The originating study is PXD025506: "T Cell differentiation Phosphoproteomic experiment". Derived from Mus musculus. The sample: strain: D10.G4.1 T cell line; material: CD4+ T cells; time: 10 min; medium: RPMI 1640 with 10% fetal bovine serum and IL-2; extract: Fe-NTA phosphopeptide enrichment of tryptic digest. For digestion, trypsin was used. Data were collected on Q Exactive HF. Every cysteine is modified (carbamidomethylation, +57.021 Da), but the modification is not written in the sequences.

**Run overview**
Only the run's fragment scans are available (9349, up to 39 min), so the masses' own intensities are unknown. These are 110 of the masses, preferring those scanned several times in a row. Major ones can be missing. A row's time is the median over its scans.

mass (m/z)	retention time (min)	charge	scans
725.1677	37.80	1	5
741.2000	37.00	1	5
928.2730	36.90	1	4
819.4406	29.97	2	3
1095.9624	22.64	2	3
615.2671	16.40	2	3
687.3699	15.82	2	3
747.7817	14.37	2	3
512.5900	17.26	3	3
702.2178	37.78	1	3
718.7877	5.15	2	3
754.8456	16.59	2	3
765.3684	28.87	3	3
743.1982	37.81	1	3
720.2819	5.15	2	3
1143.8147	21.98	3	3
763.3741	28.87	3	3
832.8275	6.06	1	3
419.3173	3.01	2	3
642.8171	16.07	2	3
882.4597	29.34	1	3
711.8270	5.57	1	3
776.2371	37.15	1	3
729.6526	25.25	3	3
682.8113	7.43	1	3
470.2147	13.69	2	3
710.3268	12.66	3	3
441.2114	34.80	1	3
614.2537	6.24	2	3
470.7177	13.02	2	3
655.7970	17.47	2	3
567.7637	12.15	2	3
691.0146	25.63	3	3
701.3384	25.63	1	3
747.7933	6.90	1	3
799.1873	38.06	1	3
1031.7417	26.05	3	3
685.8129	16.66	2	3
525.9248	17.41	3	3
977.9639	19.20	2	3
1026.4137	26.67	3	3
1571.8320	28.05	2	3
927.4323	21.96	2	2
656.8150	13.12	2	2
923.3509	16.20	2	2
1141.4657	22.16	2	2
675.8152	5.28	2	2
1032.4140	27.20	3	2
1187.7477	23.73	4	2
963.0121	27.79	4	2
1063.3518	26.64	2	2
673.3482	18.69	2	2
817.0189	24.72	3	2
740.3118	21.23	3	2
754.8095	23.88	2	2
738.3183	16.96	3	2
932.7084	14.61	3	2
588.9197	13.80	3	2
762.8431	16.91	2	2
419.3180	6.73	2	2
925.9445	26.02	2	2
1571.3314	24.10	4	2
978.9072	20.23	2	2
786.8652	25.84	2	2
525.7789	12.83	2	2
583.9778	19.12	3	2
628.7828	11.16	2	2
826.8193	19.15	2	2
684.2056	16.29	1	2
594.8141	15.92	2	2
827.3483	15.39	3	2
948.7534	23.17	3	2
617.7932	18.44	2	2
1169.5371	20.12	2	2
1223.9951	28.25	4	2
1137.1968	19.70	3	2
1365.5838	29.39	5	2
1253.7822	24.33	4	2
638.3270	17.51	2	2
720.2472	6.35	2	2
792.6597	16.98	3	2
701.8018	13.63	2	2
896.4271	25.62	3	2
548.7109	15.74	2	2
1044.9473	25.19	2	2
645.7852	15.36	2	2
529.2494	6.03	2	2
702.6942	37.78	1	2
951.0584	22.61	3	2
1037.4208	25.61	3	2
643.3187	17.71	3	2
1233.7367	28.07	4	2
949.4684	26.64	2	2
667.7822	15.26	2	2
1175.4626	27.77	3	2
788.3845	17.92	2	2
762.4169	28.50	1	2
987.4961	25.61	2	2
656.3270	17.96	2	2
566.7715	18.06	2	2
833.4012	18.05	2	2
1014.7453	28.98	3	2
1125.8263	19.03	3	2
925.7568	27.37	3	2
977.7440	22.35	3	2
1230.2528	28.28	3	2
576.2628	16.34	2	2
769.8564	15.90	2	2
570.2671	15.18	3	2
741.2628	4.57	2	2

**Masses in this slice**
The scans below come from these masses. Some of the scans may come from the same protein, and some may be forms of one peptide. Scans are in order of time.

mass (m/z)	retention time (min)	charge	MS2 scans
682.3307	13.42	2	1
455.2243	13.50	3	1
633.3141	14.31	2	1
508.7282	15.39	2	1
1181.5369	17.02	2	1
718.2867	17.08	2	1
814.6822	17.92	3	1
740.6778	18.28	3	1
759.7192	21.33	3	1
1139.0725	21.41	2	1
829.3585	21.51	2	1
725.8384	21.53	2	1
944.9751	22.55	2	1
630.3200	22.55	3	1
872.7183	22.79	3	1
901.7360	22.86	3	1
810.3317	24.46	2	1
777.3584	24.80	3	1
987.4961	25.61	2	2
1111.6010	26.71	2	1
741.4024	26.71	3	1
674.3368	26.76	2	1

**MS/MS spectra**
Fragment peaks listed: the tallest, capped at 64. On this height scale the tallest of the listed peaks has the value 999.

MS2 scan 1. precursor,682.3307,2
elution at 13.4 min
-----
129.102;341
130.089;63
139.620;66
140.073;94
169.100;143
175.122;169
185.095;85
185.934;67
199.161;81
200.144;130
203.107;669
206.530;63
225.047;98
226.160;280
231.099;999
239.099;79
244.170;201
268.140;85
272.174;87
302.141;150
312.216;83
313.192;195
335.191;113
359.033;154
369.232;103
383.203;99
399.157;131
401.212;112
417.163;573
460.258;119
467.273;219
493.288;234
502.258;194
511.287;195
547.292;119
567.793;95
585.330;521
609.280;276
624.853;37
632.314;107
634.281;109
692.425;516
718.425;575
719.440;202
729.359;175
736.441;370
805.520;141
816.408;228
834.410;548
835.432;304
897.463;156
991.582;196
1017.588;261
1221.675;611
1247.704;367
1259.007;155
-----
Interpretation: TEADLPKPTS(ph)PK [fairly high]
Matched peaks:
mz,ion
231.099,b2
203.107,a2
417.163,b4
834.410,y7
736.441,y7-H3PO4
129.102,y1-H2O
835.432,b8-NH3
609.280,b11²⁺
816.408,y7-H2O
244.170,y2
511.287,y5-H3PO4
313.192,y3-H3PO4
302.141,b3
399.157,b4-H2O
130.089,y1-NH3

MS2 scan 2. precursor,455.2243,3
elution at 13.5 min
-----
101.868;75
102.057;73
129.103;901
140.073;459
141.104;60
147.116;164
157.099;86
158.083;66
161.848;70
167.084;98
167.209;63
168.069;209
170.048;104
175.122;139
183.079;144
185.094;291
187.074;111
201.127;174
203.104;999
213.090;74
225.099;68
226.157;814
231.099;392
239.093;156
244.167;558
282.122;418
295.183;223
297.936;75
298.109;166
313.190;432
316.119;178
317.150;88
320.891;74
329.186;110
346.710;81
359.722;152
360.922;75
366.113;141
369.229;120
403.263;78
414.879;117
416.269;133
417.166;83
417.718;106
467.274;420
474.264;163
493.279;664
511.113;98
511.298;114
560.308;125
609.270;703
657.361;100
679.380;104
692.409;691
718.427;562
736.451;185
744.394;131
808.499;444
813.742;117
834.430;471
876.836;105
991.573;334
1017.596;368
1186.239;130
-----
Same neutral mass as scan 1, in a different charge state and at about the same time. The peaks in common include scan 1's b2, b4 and y2.
Interpretation: TEADLPKPTS(ph)PK [high]
Matched peaks:
mz,ion
203.104,a2
129.103,y1-H2O
226.157,y2-H2O
609.270,y5
244.167,y2
834.430,y7
313.190,y3-H3PO4
231.099,b2
736.451,y7-H3PO4
316.119,internal-EAD
147.116,y1
366.113,internal-PTS(ph)
511.298,y5-H3PO4
417.718,y7²⁺
157.099,y3-H3PO4²⁺
417.166,b4
213.090,b2-H2O
102.057,imm. E

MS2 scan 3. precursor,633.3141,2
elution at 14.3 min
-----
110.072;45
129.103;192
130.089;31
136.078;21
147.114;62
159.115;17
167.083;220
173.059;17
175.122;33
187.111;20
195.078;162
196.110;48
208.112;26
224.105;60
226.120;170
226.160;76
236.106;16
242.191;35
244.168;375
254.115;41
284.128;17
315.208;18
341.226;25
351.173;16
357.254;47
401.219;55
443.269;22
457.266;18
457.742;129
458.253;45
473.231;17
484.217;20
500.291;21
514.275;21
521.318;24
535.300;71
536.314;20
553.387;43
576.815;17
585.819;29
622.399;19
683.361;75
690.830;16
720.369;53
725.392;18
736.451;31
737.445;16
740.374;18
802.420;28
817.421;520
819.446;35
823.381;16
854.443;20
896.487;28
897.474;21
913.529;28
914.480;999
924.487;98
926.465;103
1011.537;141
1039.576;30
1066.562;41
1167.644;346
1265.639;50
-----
Interpretation: KLS(ph)GDLEAGAPK [fairly high]
Matched peaks:
mz,ion
244.168,y2
129.103,y1-H2O
924.487,b10-H3PO4
226.160,y2-H2O
147.114,y1
1265.639,p
242.191,b2
130.089,y1-NH3
443.269,y5
315.208,y3
725.392,b7-H3PO4
823.381,b7

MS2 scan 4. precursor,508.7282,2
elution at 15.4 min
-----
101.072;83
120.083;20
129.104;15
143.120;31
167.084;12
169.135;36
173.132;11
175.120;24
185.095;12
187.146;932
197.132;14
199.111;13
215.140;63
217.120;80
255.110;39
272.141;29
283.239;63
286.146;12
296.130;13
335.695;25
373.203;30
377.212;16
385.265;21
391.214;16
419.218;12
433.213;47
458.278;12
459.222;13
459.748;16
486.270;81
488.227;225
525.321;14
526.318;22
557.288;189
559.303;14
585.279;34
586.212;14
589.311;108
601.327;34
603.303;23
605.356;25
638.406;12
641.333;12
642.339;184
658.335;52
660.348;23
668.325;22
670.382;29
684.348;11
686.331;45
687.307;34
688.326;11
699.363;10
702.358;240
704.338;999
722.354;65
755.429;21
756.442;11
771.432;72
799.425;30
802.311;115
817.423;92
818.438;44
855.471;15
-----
Interpretation: TIDRFS(ph)PT [high]
Matched peaks:
mz,ion
704.338,y6-H3PO4
187.146,a2
702.358,b6-H3PO4
802.311,y6
589.311,y5-H3PO4
817.423,y7-H3PO4
486.270,b4
217.120,y2
215.140,b2
433.213,y4-H3PO4
799.425,b7-H3PO4
120.083,imm. F
197.132,b2-H2O
199.111,y2-H2O

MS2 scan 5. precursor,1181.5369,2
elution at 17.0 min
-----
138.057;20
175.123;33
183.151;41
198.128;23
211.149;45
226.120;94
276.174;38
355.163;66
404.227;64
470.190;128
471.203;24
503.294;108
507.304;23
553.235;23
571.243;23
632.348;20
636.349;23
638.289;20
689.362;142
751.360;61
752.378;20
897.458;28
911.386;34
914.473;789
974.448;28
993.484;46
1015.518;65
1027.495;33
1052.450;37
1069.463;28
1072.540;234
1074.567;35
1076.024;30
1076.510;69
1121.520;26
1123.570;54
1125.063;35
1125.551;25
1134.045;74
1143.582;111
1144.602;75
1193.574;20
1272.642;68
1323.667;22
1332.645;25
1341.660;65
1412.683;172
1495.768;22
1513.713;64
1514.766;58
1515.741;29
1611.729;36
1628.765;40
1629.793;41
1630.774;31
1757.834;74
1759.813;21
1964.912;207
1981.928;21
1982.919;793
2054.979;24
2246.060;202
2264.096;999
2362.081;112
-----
Interpretation: LPAPQEDTAS(ph)EAGTPQGEVQTR [high]
Matched peaks:
mz,ion
1982.919,y19-H3PO4
914.473,y8
1072.540,y10
1412.683,y14-H3PO4
689.362,y6
470.190,internal-PQED
2362.081,p
1143.582,y11
503.294,y4
226.120,internal-PQ
1272.642,y12
355.163,internal-PQE
1341.660,y13-H3PO4
1015.518,y9
1513.713,y15-H3PO4
404.227,y3
751.360,b7
183.151,a2
1628.765,y16-H3PO4
1611.729,y15
1027.495,y20-H3PO4²⁺
897.458,y8-NH3
1121.520,b11-H3PO4
1125.551,y11-H2O
571.243,internal-PQEDT
632.348,y5

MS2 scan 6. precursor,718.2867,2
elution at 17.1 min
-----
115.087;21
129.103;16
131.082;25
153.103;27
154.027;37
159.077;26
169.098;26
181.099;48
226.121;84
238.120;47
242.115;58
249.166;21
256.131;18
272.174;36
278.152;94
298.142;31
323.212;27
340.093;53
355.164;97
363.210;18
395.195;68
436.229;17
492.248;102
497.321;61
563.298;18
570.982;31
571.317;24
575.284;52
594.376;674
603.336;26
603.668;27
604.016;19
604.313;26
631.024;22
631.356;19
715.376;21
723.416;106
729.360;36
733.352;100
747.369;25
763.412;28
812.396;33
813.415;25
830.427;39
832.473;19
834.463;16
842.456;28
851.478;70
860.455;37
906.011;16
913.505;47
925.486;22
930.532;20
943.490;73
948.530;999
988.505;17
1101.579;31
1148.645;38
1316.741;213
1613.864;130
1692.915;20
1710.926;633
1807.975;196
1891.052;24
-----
Interpretation: no confident match

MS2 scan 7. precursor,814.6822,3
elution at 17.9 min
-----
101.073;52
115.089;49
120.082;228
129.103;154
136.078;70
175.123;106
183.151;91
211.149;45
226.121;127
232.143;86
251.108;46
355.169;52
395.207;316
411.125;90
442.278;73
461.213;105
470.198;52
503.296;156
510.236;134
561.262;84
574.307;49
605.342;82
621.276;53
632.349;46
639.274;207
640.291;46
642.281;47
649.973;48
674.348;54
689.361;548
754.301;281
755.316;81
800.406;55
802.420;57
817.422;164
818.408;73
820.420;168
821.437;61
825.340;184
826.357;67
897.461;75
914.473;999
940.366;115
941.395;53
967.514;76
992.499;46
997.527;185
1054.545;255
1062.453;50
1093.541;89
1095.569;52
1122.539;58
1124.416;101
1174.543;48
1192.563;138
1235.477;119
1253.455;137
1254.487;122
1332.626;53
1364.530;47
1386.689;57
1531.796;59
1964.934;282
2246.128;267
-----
Interpretation: LPAPQEDTAS(ph)EAGT(ph)PQGEVQTR [low]; LPAPQEDT(ph)ASEAGT(ph)PQGEVQTR [very low]
Too few site-determining ions to place the modification firmly.
Matched peaks, taking the likeliest candidate:
mz,ion
914.473,y8
689.361,y6
1054.545,y10-H3PO4
817.422,y7
503.296,y4
1192.563,b12-H3PO4
183.151,a2

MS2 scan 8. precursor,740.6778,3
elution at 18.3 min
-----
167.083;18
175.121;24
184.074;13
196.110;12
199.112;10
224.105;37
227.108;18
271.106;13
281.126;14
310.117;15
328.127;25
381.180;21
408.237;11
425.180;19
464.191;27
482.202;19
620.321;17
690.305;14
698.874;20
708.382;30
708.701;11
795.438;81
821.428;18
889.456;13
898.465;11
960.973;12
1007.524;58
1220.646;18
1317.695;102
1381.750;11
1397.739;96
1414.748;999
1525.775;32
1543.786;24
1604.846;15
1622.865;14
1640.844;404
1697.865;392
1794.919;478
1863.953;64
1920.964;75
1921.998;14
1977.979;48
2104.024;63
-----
Interpretation: GSGGS(ph)PGPEPPGRPDGSSLLYR [fairly high]
Matched peaks:
mz,ion
1414.748,y13
1794.919,y17
1640.844,y15
1697.865,y16
1317.695,y12
795.438,y7
1920.964,y19-H3PO4
1863.953,y18-H3PO4
1007.524,y9
1977.979,y20-H3PO4
1525.775,y14-H2O
328.127,b5-H3PO4
175.121,y1
1543.786,y14
381.180,internal-PGPE
698.874,y13-H2O²⁺
425.180,b6-H3PO4
482.202,b7-H3PO4
1220.646,y11
620.321,internal-PPGRPD
184.074,b3-H2O
889.456,y17-NH3²⁺
408.237,internal-PPGR

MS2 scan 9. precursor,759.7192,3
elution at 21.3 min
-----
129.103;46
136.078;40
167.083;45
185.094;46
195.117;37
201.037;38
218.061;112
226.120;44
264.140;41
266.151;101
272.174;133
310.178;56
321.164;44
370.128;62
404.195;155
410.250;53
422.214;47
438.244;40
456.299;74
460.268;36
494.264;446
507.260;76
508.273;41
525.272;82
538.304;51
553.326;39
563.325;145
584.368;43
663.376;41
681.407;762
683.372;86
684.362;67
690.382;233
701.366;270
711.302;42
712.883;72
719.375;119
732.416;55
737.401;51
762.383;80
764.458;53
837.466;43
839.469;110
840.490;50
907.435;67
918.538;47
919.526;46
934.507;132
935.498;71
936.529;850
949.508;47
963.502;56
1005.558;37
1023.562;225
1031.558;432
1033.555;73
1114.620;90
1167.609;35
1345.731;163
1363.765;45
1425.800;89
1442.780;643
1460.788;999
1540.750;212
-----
Interpretation: SSPPAPSLPPGS(ph)VSPGTPQALPR [low]; SS(ph)PPAPSLPPGSVSPGTPQALPR [very low]; S(ph)SPPAPSLPPGSVSPGTPQALPR [very low]; SSPPAPS(ph)LPPGSVSPGTPQALPR [very low]
Too few site-determining ions to place the modification firmly.
Matched peaks, taking the likeliest candidate:
mz,ion
936.529,y9
681.407,y6
1442.780,y15-H3PO4
1023.562,y10
1540.750,y15
1345.731,y14-H3PO4
272.174,y2
719.375,b8-H2O
839.469,y8
266.151,internal-PPA
456.299,y4
1005.558,y10-H2O

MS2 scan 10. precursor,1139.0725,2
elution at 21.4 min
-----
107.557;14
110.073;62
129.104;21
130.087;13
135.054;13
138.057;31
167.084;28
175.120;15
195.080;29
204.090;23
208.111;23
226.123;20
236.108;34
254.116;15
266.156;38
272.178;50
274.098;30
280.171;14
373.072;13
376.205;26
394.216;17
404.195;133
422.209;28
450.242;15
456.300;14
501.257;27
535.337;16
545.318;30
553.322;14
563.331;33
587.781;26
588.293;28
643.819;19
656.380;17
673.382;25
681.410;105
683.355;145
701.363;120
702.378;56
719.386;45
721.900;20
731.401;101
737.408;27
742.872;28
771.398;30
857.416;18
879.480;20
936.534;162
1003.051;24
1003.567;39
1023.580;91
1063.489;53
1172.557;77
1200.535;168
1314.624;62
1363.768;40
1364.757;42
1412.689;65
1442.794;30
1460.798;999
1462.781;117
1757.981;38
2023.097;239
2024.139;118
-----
Interpretation: S(ph)SPPAPSLPPGSVSPGTPQALPR [low]; SS(ph)PPAPSLPPGSVSPGTPQALPR [very low]
Too few site-determining ions to place the modification firmly.
Matched peaks, taking the likeliest candidate:
mz,ion
1460.798,y15
2023.097,y21
936.534,y9
681.410,y6
1023.580,y10
272.178,y2
719.386,b8-H3PO4
1363.768,y14
1003.567,y21-NH3²⁺
1757.981,y18
1442.794,y15-H2O
422.209,b5-H3PO4
673.382,y14-H2O²⁺
1003.051,y21-H2O²⁺
879.480,y18²⁺
721.900,y15-H2O²⁺
226.123,internal-PQ
175.120,y1
254.116,b3-H3PO4
450.242,internal-PPAPS
456.300,y4

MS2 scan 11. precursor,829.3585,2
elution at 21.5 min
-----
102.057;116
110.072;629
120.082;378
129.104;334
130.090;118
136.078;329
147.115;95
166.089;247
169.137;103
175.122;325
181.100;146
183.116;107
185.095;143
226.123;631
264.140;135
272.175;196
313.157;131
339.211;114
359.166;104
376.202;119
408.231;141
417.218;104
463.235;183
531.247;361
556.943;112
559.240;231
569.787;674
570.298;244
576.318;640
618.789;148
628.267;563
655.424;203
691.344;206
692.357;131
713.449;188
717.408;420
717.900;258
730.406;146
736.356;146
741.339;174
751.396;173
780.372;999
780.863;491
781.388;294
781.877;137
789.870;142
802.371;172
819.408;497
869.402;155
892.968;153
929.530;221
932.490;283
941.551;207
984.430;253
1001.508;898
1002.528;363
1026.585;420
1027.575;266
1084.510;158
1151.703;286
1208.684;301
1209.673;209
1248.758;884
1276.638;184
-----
Interpretation: (pyro)-QFYHS(ph)IQDLSGGSR [high]
Matched peaks:
mz,ion
780.372,p-H3PO4²⁺
1001.508,y10-H3PO4
569.787,y11-H3PO4²⁺
576.318,y6
110.072,imm. H
628.267,b5-H3PO4
819.408,y8
120.082,imm. F
136.078,imm. Y
175.122,y1
932.490,y9
984.430,b8-H3PO4
559.240,b4
691.344,y7
463.235,y5
741.339,b6-H3PO4
802.371,y8-NH3
869.402,b7-H3PO4
618.789,y11²⁺
376.202,y4
359.166,y4-NH3

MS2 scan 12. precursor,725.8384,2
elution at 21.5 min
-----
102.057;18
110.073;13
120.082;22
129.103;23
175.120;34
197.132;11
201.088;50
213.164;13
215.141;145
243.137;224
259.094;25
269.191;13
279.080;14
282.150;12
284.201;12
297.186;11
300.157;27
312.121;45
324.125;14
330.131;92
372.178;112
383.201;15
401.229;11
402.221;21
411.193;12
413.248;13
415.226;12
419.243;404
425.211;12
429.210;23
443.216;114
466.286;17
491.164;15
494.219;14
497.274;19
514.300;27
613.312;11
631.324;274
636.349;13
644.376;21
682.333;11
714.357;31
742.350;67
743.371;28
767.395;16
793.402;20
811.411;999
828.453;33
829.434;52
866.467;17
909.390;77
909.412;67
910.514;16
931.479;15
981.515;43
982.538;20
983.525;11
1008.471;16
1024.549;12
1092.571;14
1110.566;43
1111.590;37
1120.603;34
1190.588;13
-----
Interpretation: LEEAVPT(ph)PDPFR [high]
Matched peaks:
mz,ion
811.411,y7-H3PO4
419.243,y3
631.324,y5
243.137,b2
215.141,a2
443.216,b4
372.178,b3
330.131,internal-EEA
909.390,y7
201.088,internal-EA
312.121,internal-EEA-H2O
1110.566,y10-H3PO4
981.515,y9-H3PO4
175.120,y1
714.357,y6-H3PO4
300.157,internal-EAV
259.094,internal-EE
120.082,imm. F
402.221,y3-NH3
102.057,imm. E
1008.471,y8
425.211,b4-H2O
613.312,y5-H2O
401.229,y3-H2O
197.132,internal-VP

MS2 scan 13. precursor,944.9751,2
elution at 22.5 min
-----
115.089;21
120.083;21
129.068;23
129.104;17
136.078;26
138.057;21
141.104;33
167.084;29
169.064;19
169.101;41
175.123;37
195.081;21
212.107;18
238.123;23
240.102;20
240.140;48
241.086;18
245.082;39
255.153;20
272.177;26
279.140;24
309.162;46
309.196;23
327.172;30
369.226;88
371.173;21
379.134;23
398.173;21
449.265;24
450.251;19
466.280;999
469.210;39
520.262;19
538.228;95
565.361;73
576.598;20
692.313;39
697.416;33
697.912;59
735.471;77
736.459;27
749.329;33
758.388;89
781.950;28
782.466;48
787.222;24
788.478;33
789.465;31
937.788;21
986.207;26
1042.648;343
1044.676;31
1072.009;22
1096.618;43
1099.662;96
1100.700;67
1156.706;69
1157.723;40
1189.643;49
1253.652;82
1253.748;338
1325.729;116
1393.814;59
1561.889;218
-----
Interpretation: GGDPAAS(ph)PGGPPLGLVPPPR [high]
Matched peaks:
mz,ion
466.280,y4
1042.648,y10
1253.748,y13
1561.889,y17-H3PO4
1099.662,y11
538.228,b7-H3PO4
369.226,y3
735.471,y7
565.361,y5
1156.706,y12
1393.814,y15-H3PO4
169.101,internal-PA
469.210,b6
692.313,b9-H3PO4
175.123,y1
141.104,internal-PA-CO
749.329,b10-H3PO4
697.416,y15-H3PO4²⁺
272.177,y2
398.173,b5
212.107,internal-PGG

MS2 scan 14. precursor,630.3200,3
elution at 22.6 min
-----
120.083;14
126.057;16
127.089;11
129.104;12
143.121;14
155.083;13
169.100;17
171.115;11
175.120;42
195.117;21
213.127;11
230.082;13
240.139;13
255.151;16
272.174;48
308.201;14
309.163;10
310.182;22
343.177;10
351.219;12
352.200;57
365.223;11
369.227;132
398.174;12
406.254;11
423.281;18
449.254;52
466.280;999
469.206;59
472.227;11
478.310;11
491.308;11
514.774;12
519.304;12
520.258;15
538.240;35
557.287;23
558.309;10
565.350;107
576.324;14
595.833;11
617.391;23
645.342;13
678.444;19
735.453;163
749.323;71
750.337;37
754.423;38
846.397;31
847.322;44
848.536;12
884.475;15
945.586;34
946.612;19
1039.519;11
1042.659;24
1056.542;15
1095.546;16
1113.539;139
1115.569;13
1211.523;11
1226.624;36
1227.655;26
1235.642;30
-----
Same neutral mass as scan 13, in a different charge state and at about the same time. The peaks in common include scan 13's b6, y1, y2, y3, y4, y5, y7 and y10.
Interpretation: GGDPAAS(ph)PGGPPLGLVPPPR [high]
Matched peaks:
mz,ion
466.280,y4
735.453,y7
1113.539,b14-H3PO4
369.227,y3
565.350,y5
749.323,b10-H3PO4
469.206,b6
352.200,y3-NH3
449.254,y4-NH3
272.174,y2
175.120,y1
1226.624,b15-H3PO4
538.240,b7-H3PO4
945.586,y9
1042.659,y10
678.444,y6
255.151,y2-NH3
308.201,internal-PPL
230.082,b3
155.083,internal-PG
351.219,y3-H2O
398.174,b5
848.536,y8
365.223,internal-GPPL
171.115,internal-LG
1211.523,b14
127.089,internal-PG-CO

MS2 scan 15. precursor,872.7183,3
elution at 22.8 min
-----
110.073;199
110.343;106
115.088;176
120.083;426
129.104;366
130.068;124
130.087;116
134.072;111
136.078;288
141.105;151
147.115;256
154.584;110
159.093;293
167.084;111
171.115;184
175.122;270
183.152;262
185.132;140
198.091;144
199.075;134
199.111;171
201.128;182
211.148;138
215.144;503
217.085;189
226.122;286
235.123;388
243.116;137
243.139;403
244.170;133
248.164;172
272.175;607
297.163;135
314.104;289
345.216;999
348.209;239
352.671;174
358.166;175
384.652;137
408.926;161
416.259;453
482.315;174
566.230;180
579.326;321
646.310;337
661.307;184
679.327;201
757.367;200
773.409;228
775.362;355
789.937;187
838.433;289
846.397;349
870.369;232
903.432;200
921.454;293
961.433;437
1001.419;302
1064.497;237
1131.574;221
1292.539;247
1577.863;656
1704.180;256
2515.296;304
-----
Interpretation: IEDS(ph)EPHIPLIDDTDAEDDAPTK [fairly high]; IEDSEPHIPLIDDT(ph)DAEDDAPTK [very low]
Too few site-determining ions to place the modification firmly.
Matched peaks, taking the likeliest candidate:
mz,ion
345.216,y3
215.144,a2
416.259,y4
961.433,y9
243.139,b2
129.104,y1-H2O
775.362,y7
846.397,y8
646.310,y6
1001.419,b8
147.115,y1
1292.539,y12
903.432,b8-H3PO4
110.073,imm. H
358.166,b3
248.164,y2
130.087,y1-NH3

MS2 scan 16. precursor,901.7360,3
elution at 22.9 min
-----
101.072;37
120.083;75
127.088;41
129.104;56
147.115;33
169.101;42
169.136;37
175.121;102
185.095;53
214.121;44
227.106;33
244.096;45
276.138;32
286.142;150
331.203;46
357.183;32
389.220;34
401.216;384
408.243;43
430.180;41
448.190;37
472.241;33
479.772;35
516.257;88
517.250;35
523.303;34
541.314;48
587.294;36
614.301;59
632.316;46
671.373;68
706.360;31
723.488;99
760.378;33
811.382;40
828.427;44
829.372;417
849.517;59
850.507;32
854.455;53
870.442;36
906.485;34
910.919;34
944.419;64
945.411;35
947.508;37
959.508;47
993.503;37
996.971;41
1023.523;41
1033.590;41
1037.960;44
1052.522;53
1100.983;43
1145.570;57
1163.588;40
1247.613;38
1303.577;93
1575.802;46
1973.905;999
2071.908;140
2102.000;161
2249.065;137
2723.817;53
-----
Interpretation: GDLAFGAPGPRPPS(ph)PFDDPTDDPER [fairly high]
Matched peaks:
mz,ion
1973.905,y18-H3PO4
829.372,y7
401.216,y3
2102.000,y20-H3PO4
286.142,b3
2071.908,y18
2249.065,y21-H3PO4
175.121,y1
1303.577,y11
516.257,y4
120.083,imm. F
944.419,y8
614.301,b7-H2O
632.316,b7
408.243,internal-PGPR
169.101,internal-AP
811.382,y7-H2O
389.220,internal-LAFG
227.106,internal-PE
357.183,b4
276.138,internal-AFG

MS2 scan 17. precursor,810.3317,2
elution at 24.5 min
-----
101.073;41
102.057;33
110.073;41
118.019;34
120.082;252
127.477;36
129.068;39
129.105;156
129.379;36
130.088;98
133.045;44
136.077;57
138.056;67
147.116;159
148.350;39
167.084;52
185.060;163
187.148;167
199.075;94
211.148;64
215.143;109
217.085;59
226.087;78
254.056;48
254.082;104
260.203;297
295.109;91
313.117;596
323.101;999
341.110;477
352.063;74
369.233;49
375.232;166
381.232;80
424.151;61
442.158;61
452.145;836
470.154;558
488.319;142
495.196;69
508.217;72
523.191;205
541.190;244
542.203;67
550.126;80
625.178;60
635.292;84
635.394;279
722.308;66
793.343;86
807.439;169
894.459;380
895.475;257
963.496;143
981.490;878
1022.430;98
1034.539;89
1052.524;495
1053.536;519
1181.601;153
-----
Interpretation: no peptide assigned

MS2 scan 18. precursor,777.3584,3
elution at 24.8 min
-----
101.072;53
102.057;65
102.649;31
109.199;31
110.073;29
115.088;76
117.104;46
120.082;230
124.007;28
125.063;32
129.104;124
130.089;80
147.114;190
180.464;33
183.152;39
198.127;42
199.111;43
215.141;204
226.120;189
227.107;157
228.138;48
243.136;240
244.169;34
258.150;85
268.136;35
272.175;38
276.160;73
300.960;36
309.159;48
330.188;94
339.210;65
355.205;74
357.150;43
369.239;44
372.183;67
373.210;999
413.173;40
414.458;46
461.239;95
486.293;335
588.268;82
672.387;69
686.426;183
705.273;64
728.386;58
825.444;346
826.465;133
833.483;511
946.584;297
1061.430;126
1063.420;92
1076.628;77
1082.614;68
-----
Interpretation: IEEAM(ox)DGSET(ph)PQLFTVLPEK [medium]; IEEAM(ox)DGS(ph)ETPQLFTVLPEK [very low]
Too few site-determining ions to place the modification firmly.
Matched peaks, taking the likeliest candidate:
mz,ion
373.210,y3
833.483,y7
486.293,y4
946.584,y8
243.136,b2
120.082,imm. F
215.141,a2
147.114,y1
226.120,internal-PQ
686.426,y6
1061.430,b10-H3PO4
129.104,y1-H2O
258.150,y2-H2O
130.089,y1-NH3
355.205,y3-H2O
276.160,y2
372.183,b3
102.057,imm. E
705.273,b6
101.072,imm. Q
198.127,internal-PQ-CO

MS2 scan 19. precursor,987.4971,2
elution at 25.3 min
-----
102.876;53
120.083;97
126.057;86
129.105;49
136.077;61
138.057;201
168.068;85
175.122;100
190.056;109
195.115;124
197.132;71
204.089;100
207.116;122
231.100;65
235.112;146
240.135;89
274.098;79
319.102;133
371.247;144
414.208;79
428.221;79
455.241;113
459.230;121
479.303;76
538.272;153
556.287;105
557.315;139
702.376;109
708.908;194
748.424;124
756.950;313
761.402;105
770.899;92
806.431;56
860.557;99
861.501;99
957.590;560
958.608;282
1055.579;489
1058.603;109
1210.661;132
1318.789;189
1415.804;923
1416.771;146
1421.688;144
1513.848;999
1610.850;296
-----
Interpretation: SFEPPPYTPPPILS(ph)PVR [fairly high]
Matched peaks:
mz,ion
957.590,y9-H3PO4
1055.579,y9
756.950,y14-H3PO4²⁺
1610.850,y14
235.112,b2
371.247,y3
207.116,a2
459.230,internal-PPYT
556.287,internal-PPPYT
175.122,y1
860.557,y8-H3PO4
120.083,imm. F
479.303,y9-H3PO4²⁺
136.077,imm. Y

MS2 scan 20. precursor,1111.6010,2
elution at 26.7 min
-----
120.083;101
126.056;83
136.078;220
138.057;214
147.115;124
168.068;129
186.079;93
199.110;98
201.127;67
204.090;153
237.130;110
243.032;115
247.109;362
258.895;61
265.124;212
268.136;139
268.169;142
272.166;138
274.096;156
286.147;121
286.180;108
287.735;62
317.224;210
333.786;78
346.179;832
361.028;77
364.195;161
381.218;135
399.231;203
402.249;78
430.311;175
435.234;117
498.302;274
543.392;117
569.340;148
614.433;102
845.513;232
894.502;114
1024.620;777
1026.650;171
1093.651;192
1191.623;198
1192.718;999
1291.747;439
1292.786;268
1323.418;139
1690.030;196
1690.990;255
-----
Interpretation: YTVAPTSLVVS(ph)PGQQALLGLK [fairly high]
Matched peaks:
mz,ion
1192.718,y12-H3PO4
346.179,b3-H2O
1024.620,y10
247.109,b2-H2O
498.302,internal-PTSLV
845.513,y17-H3PO4²⁺
136.078,imm. Y
265.124,b2
317.224,y3
399.231,internal-PTSL
1191.623,y11
1690.030,y17-H3PO4
1093.651,y11-H3PO4
430.311,y4
364.195,b3
268.169,internal-VAP
272.166,internal-TVA
147.115,y1
543.392,y5
435.234,b4
894.502,y17²⁺
237.130,a2
614.433,y6
199.110,internal-PT
201.127,internal-TV

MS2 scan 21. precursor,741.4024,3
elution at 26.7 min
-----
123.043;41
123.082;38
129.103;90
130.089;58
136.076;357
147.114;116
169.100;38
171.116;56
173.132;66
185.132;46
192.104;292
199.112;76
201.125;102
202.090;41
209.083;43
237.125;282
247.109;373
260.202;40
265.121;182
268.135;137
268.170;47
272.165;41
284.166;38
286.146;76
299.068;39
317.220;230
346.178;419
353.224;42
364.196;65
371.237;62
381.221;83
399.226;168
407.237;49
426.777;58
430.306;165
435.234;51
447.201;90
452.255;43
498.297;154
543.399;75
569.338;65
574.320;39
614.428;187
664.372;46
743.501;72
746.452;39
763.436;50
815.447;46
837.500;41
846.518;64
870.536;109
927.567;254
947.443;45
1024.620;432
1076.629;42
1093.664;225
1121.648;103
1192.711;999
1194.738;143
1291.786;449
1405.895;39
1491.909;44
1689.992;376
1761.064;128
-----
Same neutral mass as scan 20, in a different charge state and at about the same time. Recurring here: scan 20's b3, b4, y1, y3, y4, y5, y6 and y10.
Interpretation: YTVAPTSLVVS(ph)PGQQALLGLK [high]
Matched peaks:
mz,ion
1192.711,y12-H3PO4
1291.786,y13-H3PO4
1024.620,y10
346.178,b3-H2O
1689.992,y17-H3PO4
247.109,b2-H2O
136.076,imm. Y
237.125,a2
927.567,y9
317.220,y3
1093.664,y11-H3PO4
614.428,y6
265.121,b2
399.226,internal-PTSL
430.306,y4
498.297,internal-PTSLV
1761.064,y18-H3PO4
147.114,y1
870.536,y8
201.125,internal-TV
129.103,y1-H2O
543.399,y5
173.132,internal-TV-CO
364.196,b3
130.089,y1-NH3
171.116,internal-VA
435.234,b4
815.447,b8-H2O
185.132,internal-AL
1491.909,y15-H3PO4
260.202,y2
746.452,y15-H3PO4²⁺
169.100,internal-AP

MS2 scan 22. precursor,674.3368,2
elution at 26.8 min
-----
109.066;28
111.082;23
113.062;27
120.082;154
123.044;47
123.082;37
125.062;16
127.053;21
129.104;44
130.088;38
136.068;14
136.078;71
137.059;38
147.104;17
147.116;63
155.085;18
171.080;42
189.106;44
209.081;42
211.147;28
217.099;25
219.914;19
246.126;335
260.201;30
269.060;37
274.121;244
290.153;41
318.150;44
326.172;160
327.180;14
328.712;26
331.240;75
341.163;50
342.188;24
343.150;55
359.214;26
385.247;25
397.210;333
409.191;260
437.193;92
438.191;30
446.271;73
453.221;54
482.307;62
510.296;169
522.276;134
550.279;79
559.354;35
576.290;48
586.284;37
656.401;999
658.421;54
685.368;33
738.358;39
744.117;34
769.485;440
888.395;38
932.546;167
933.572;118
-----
Interpretation: TS(ph)FYLPLDAIK [medium]; T(ph)SFYLPLDAIK [very low]
Too few site-determining ions to place the modification firmly.
Matched peaks, taking the likeliest candidate:
mz,ion
656.401,y6
769.485,y7
397.210,internal-PLDA
510.296,internal-PLDAI
932.546,y8
326.172,internal-PLD
120.082,imm. F
331.240,y3
446.271,y4
136.078,imm. Y
147.116,y1
129.104,y1-H2O
318.150,b3-H3PO4
171.080,b2-H3PO4
130.088,y1-NH3
269.060,b2
559.354,y5
260.201,y2
211.147,internal-LP
328.712,y6²⁺
385.247,y7²⁺

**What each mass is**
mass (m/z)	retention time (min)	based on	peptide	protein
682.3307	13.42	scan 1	TEADLPKPTS(ph)PK	Sh3bp1
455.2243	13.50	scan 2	TEADLPKPTS(ph)PK	Sh3bp1
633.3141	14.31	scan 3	KLS(ph)GDLEAGAPK	Tcof1
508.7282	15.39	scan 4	TIDRFS(ph)PT	Hic1
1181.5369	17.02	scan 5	LPAPQEDTAS(ph)EAGTPQGEVQTR	Raly
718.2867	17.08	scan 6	no label	-
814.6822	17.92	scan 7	LPAPQEDTAS(ph)EAGT(ph)PQGEVQTR (only a guess)	Raly, if the peptide is right
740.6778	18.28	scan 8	GSGGS(ph)PGPEPPGRPDGSSLLYR	Hic1
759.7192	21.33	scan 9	SSPPAPSLPPGS(ph)VSPGTPQALPR (site uncertain)	Sh3bp1
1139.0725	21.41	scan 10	S(ph)SPPAPSLPPGSVSPGTPQALPR (site uncertain)	Sh3bp1
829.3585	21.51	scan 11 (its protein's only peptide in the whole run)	(pyro)-QFYHS(ph)IQDLSGGSR	Araf (rests on one peptide)
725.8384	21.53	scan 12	LEEAVPT(ph)PDPFR	Hic1
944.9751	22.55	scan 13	GGDPAAS(ph)PGGPPLGLVPPPR	Hic1
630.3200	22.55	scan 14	GGDPAAS(ph)PGGPPLGLVPPPR	Hic1
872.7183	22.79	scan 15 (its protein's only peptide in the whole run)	IEDS(ph)EPHIPLIDDTDAEDDAPTK (site uncertain)	Atp2b1 (rests on one peptide)
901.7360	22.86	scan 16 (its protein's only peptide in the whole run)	GDLAFGAPGPRPPS(ph)PFDDPTDDPER	Med12 (rests on one peptide)
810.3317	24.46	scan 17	no label	-
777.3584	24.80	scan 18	IEEAM(ox)DGSET(ph)PQLFTVLPEK (site uncertain)	Sf3b2
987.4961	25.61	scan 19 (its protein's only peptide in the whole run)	SFEPPPYTPPPILS(ph)PVR	Mideas (rests on one peptide)
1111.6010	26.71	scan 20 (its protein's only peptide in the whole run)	YTVAPTSLVVS(ph)PGQQALLGLK	Tmem209 (rests on one peptide)
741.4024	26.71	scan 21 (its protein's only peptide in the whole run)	YTVAPTSLVVS(ph)PGQQALLGLK	Tmem209 (rests on one peptide)
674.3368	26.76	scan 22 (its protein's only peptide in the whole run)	TS(ph)FYLPLDAIK (site uncertain)	Rassf5 (rests on one peptide)

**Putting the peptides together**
- Scans 1, 2, 9 and 10: 2 peptides of SH3 domain-binding protein 1 (Sh3bp1, P55194). These scans cover residues 526-537 and 576-598 of its 680 residues.
- Scans 4, 8, 12, 13 and 14: 4 peptides of Hypermethylated in cancer 1 protein (Hic1, Q9R1Y5). These scans cover residues 297-330, 360-379 and 726-733 of its 733 residues.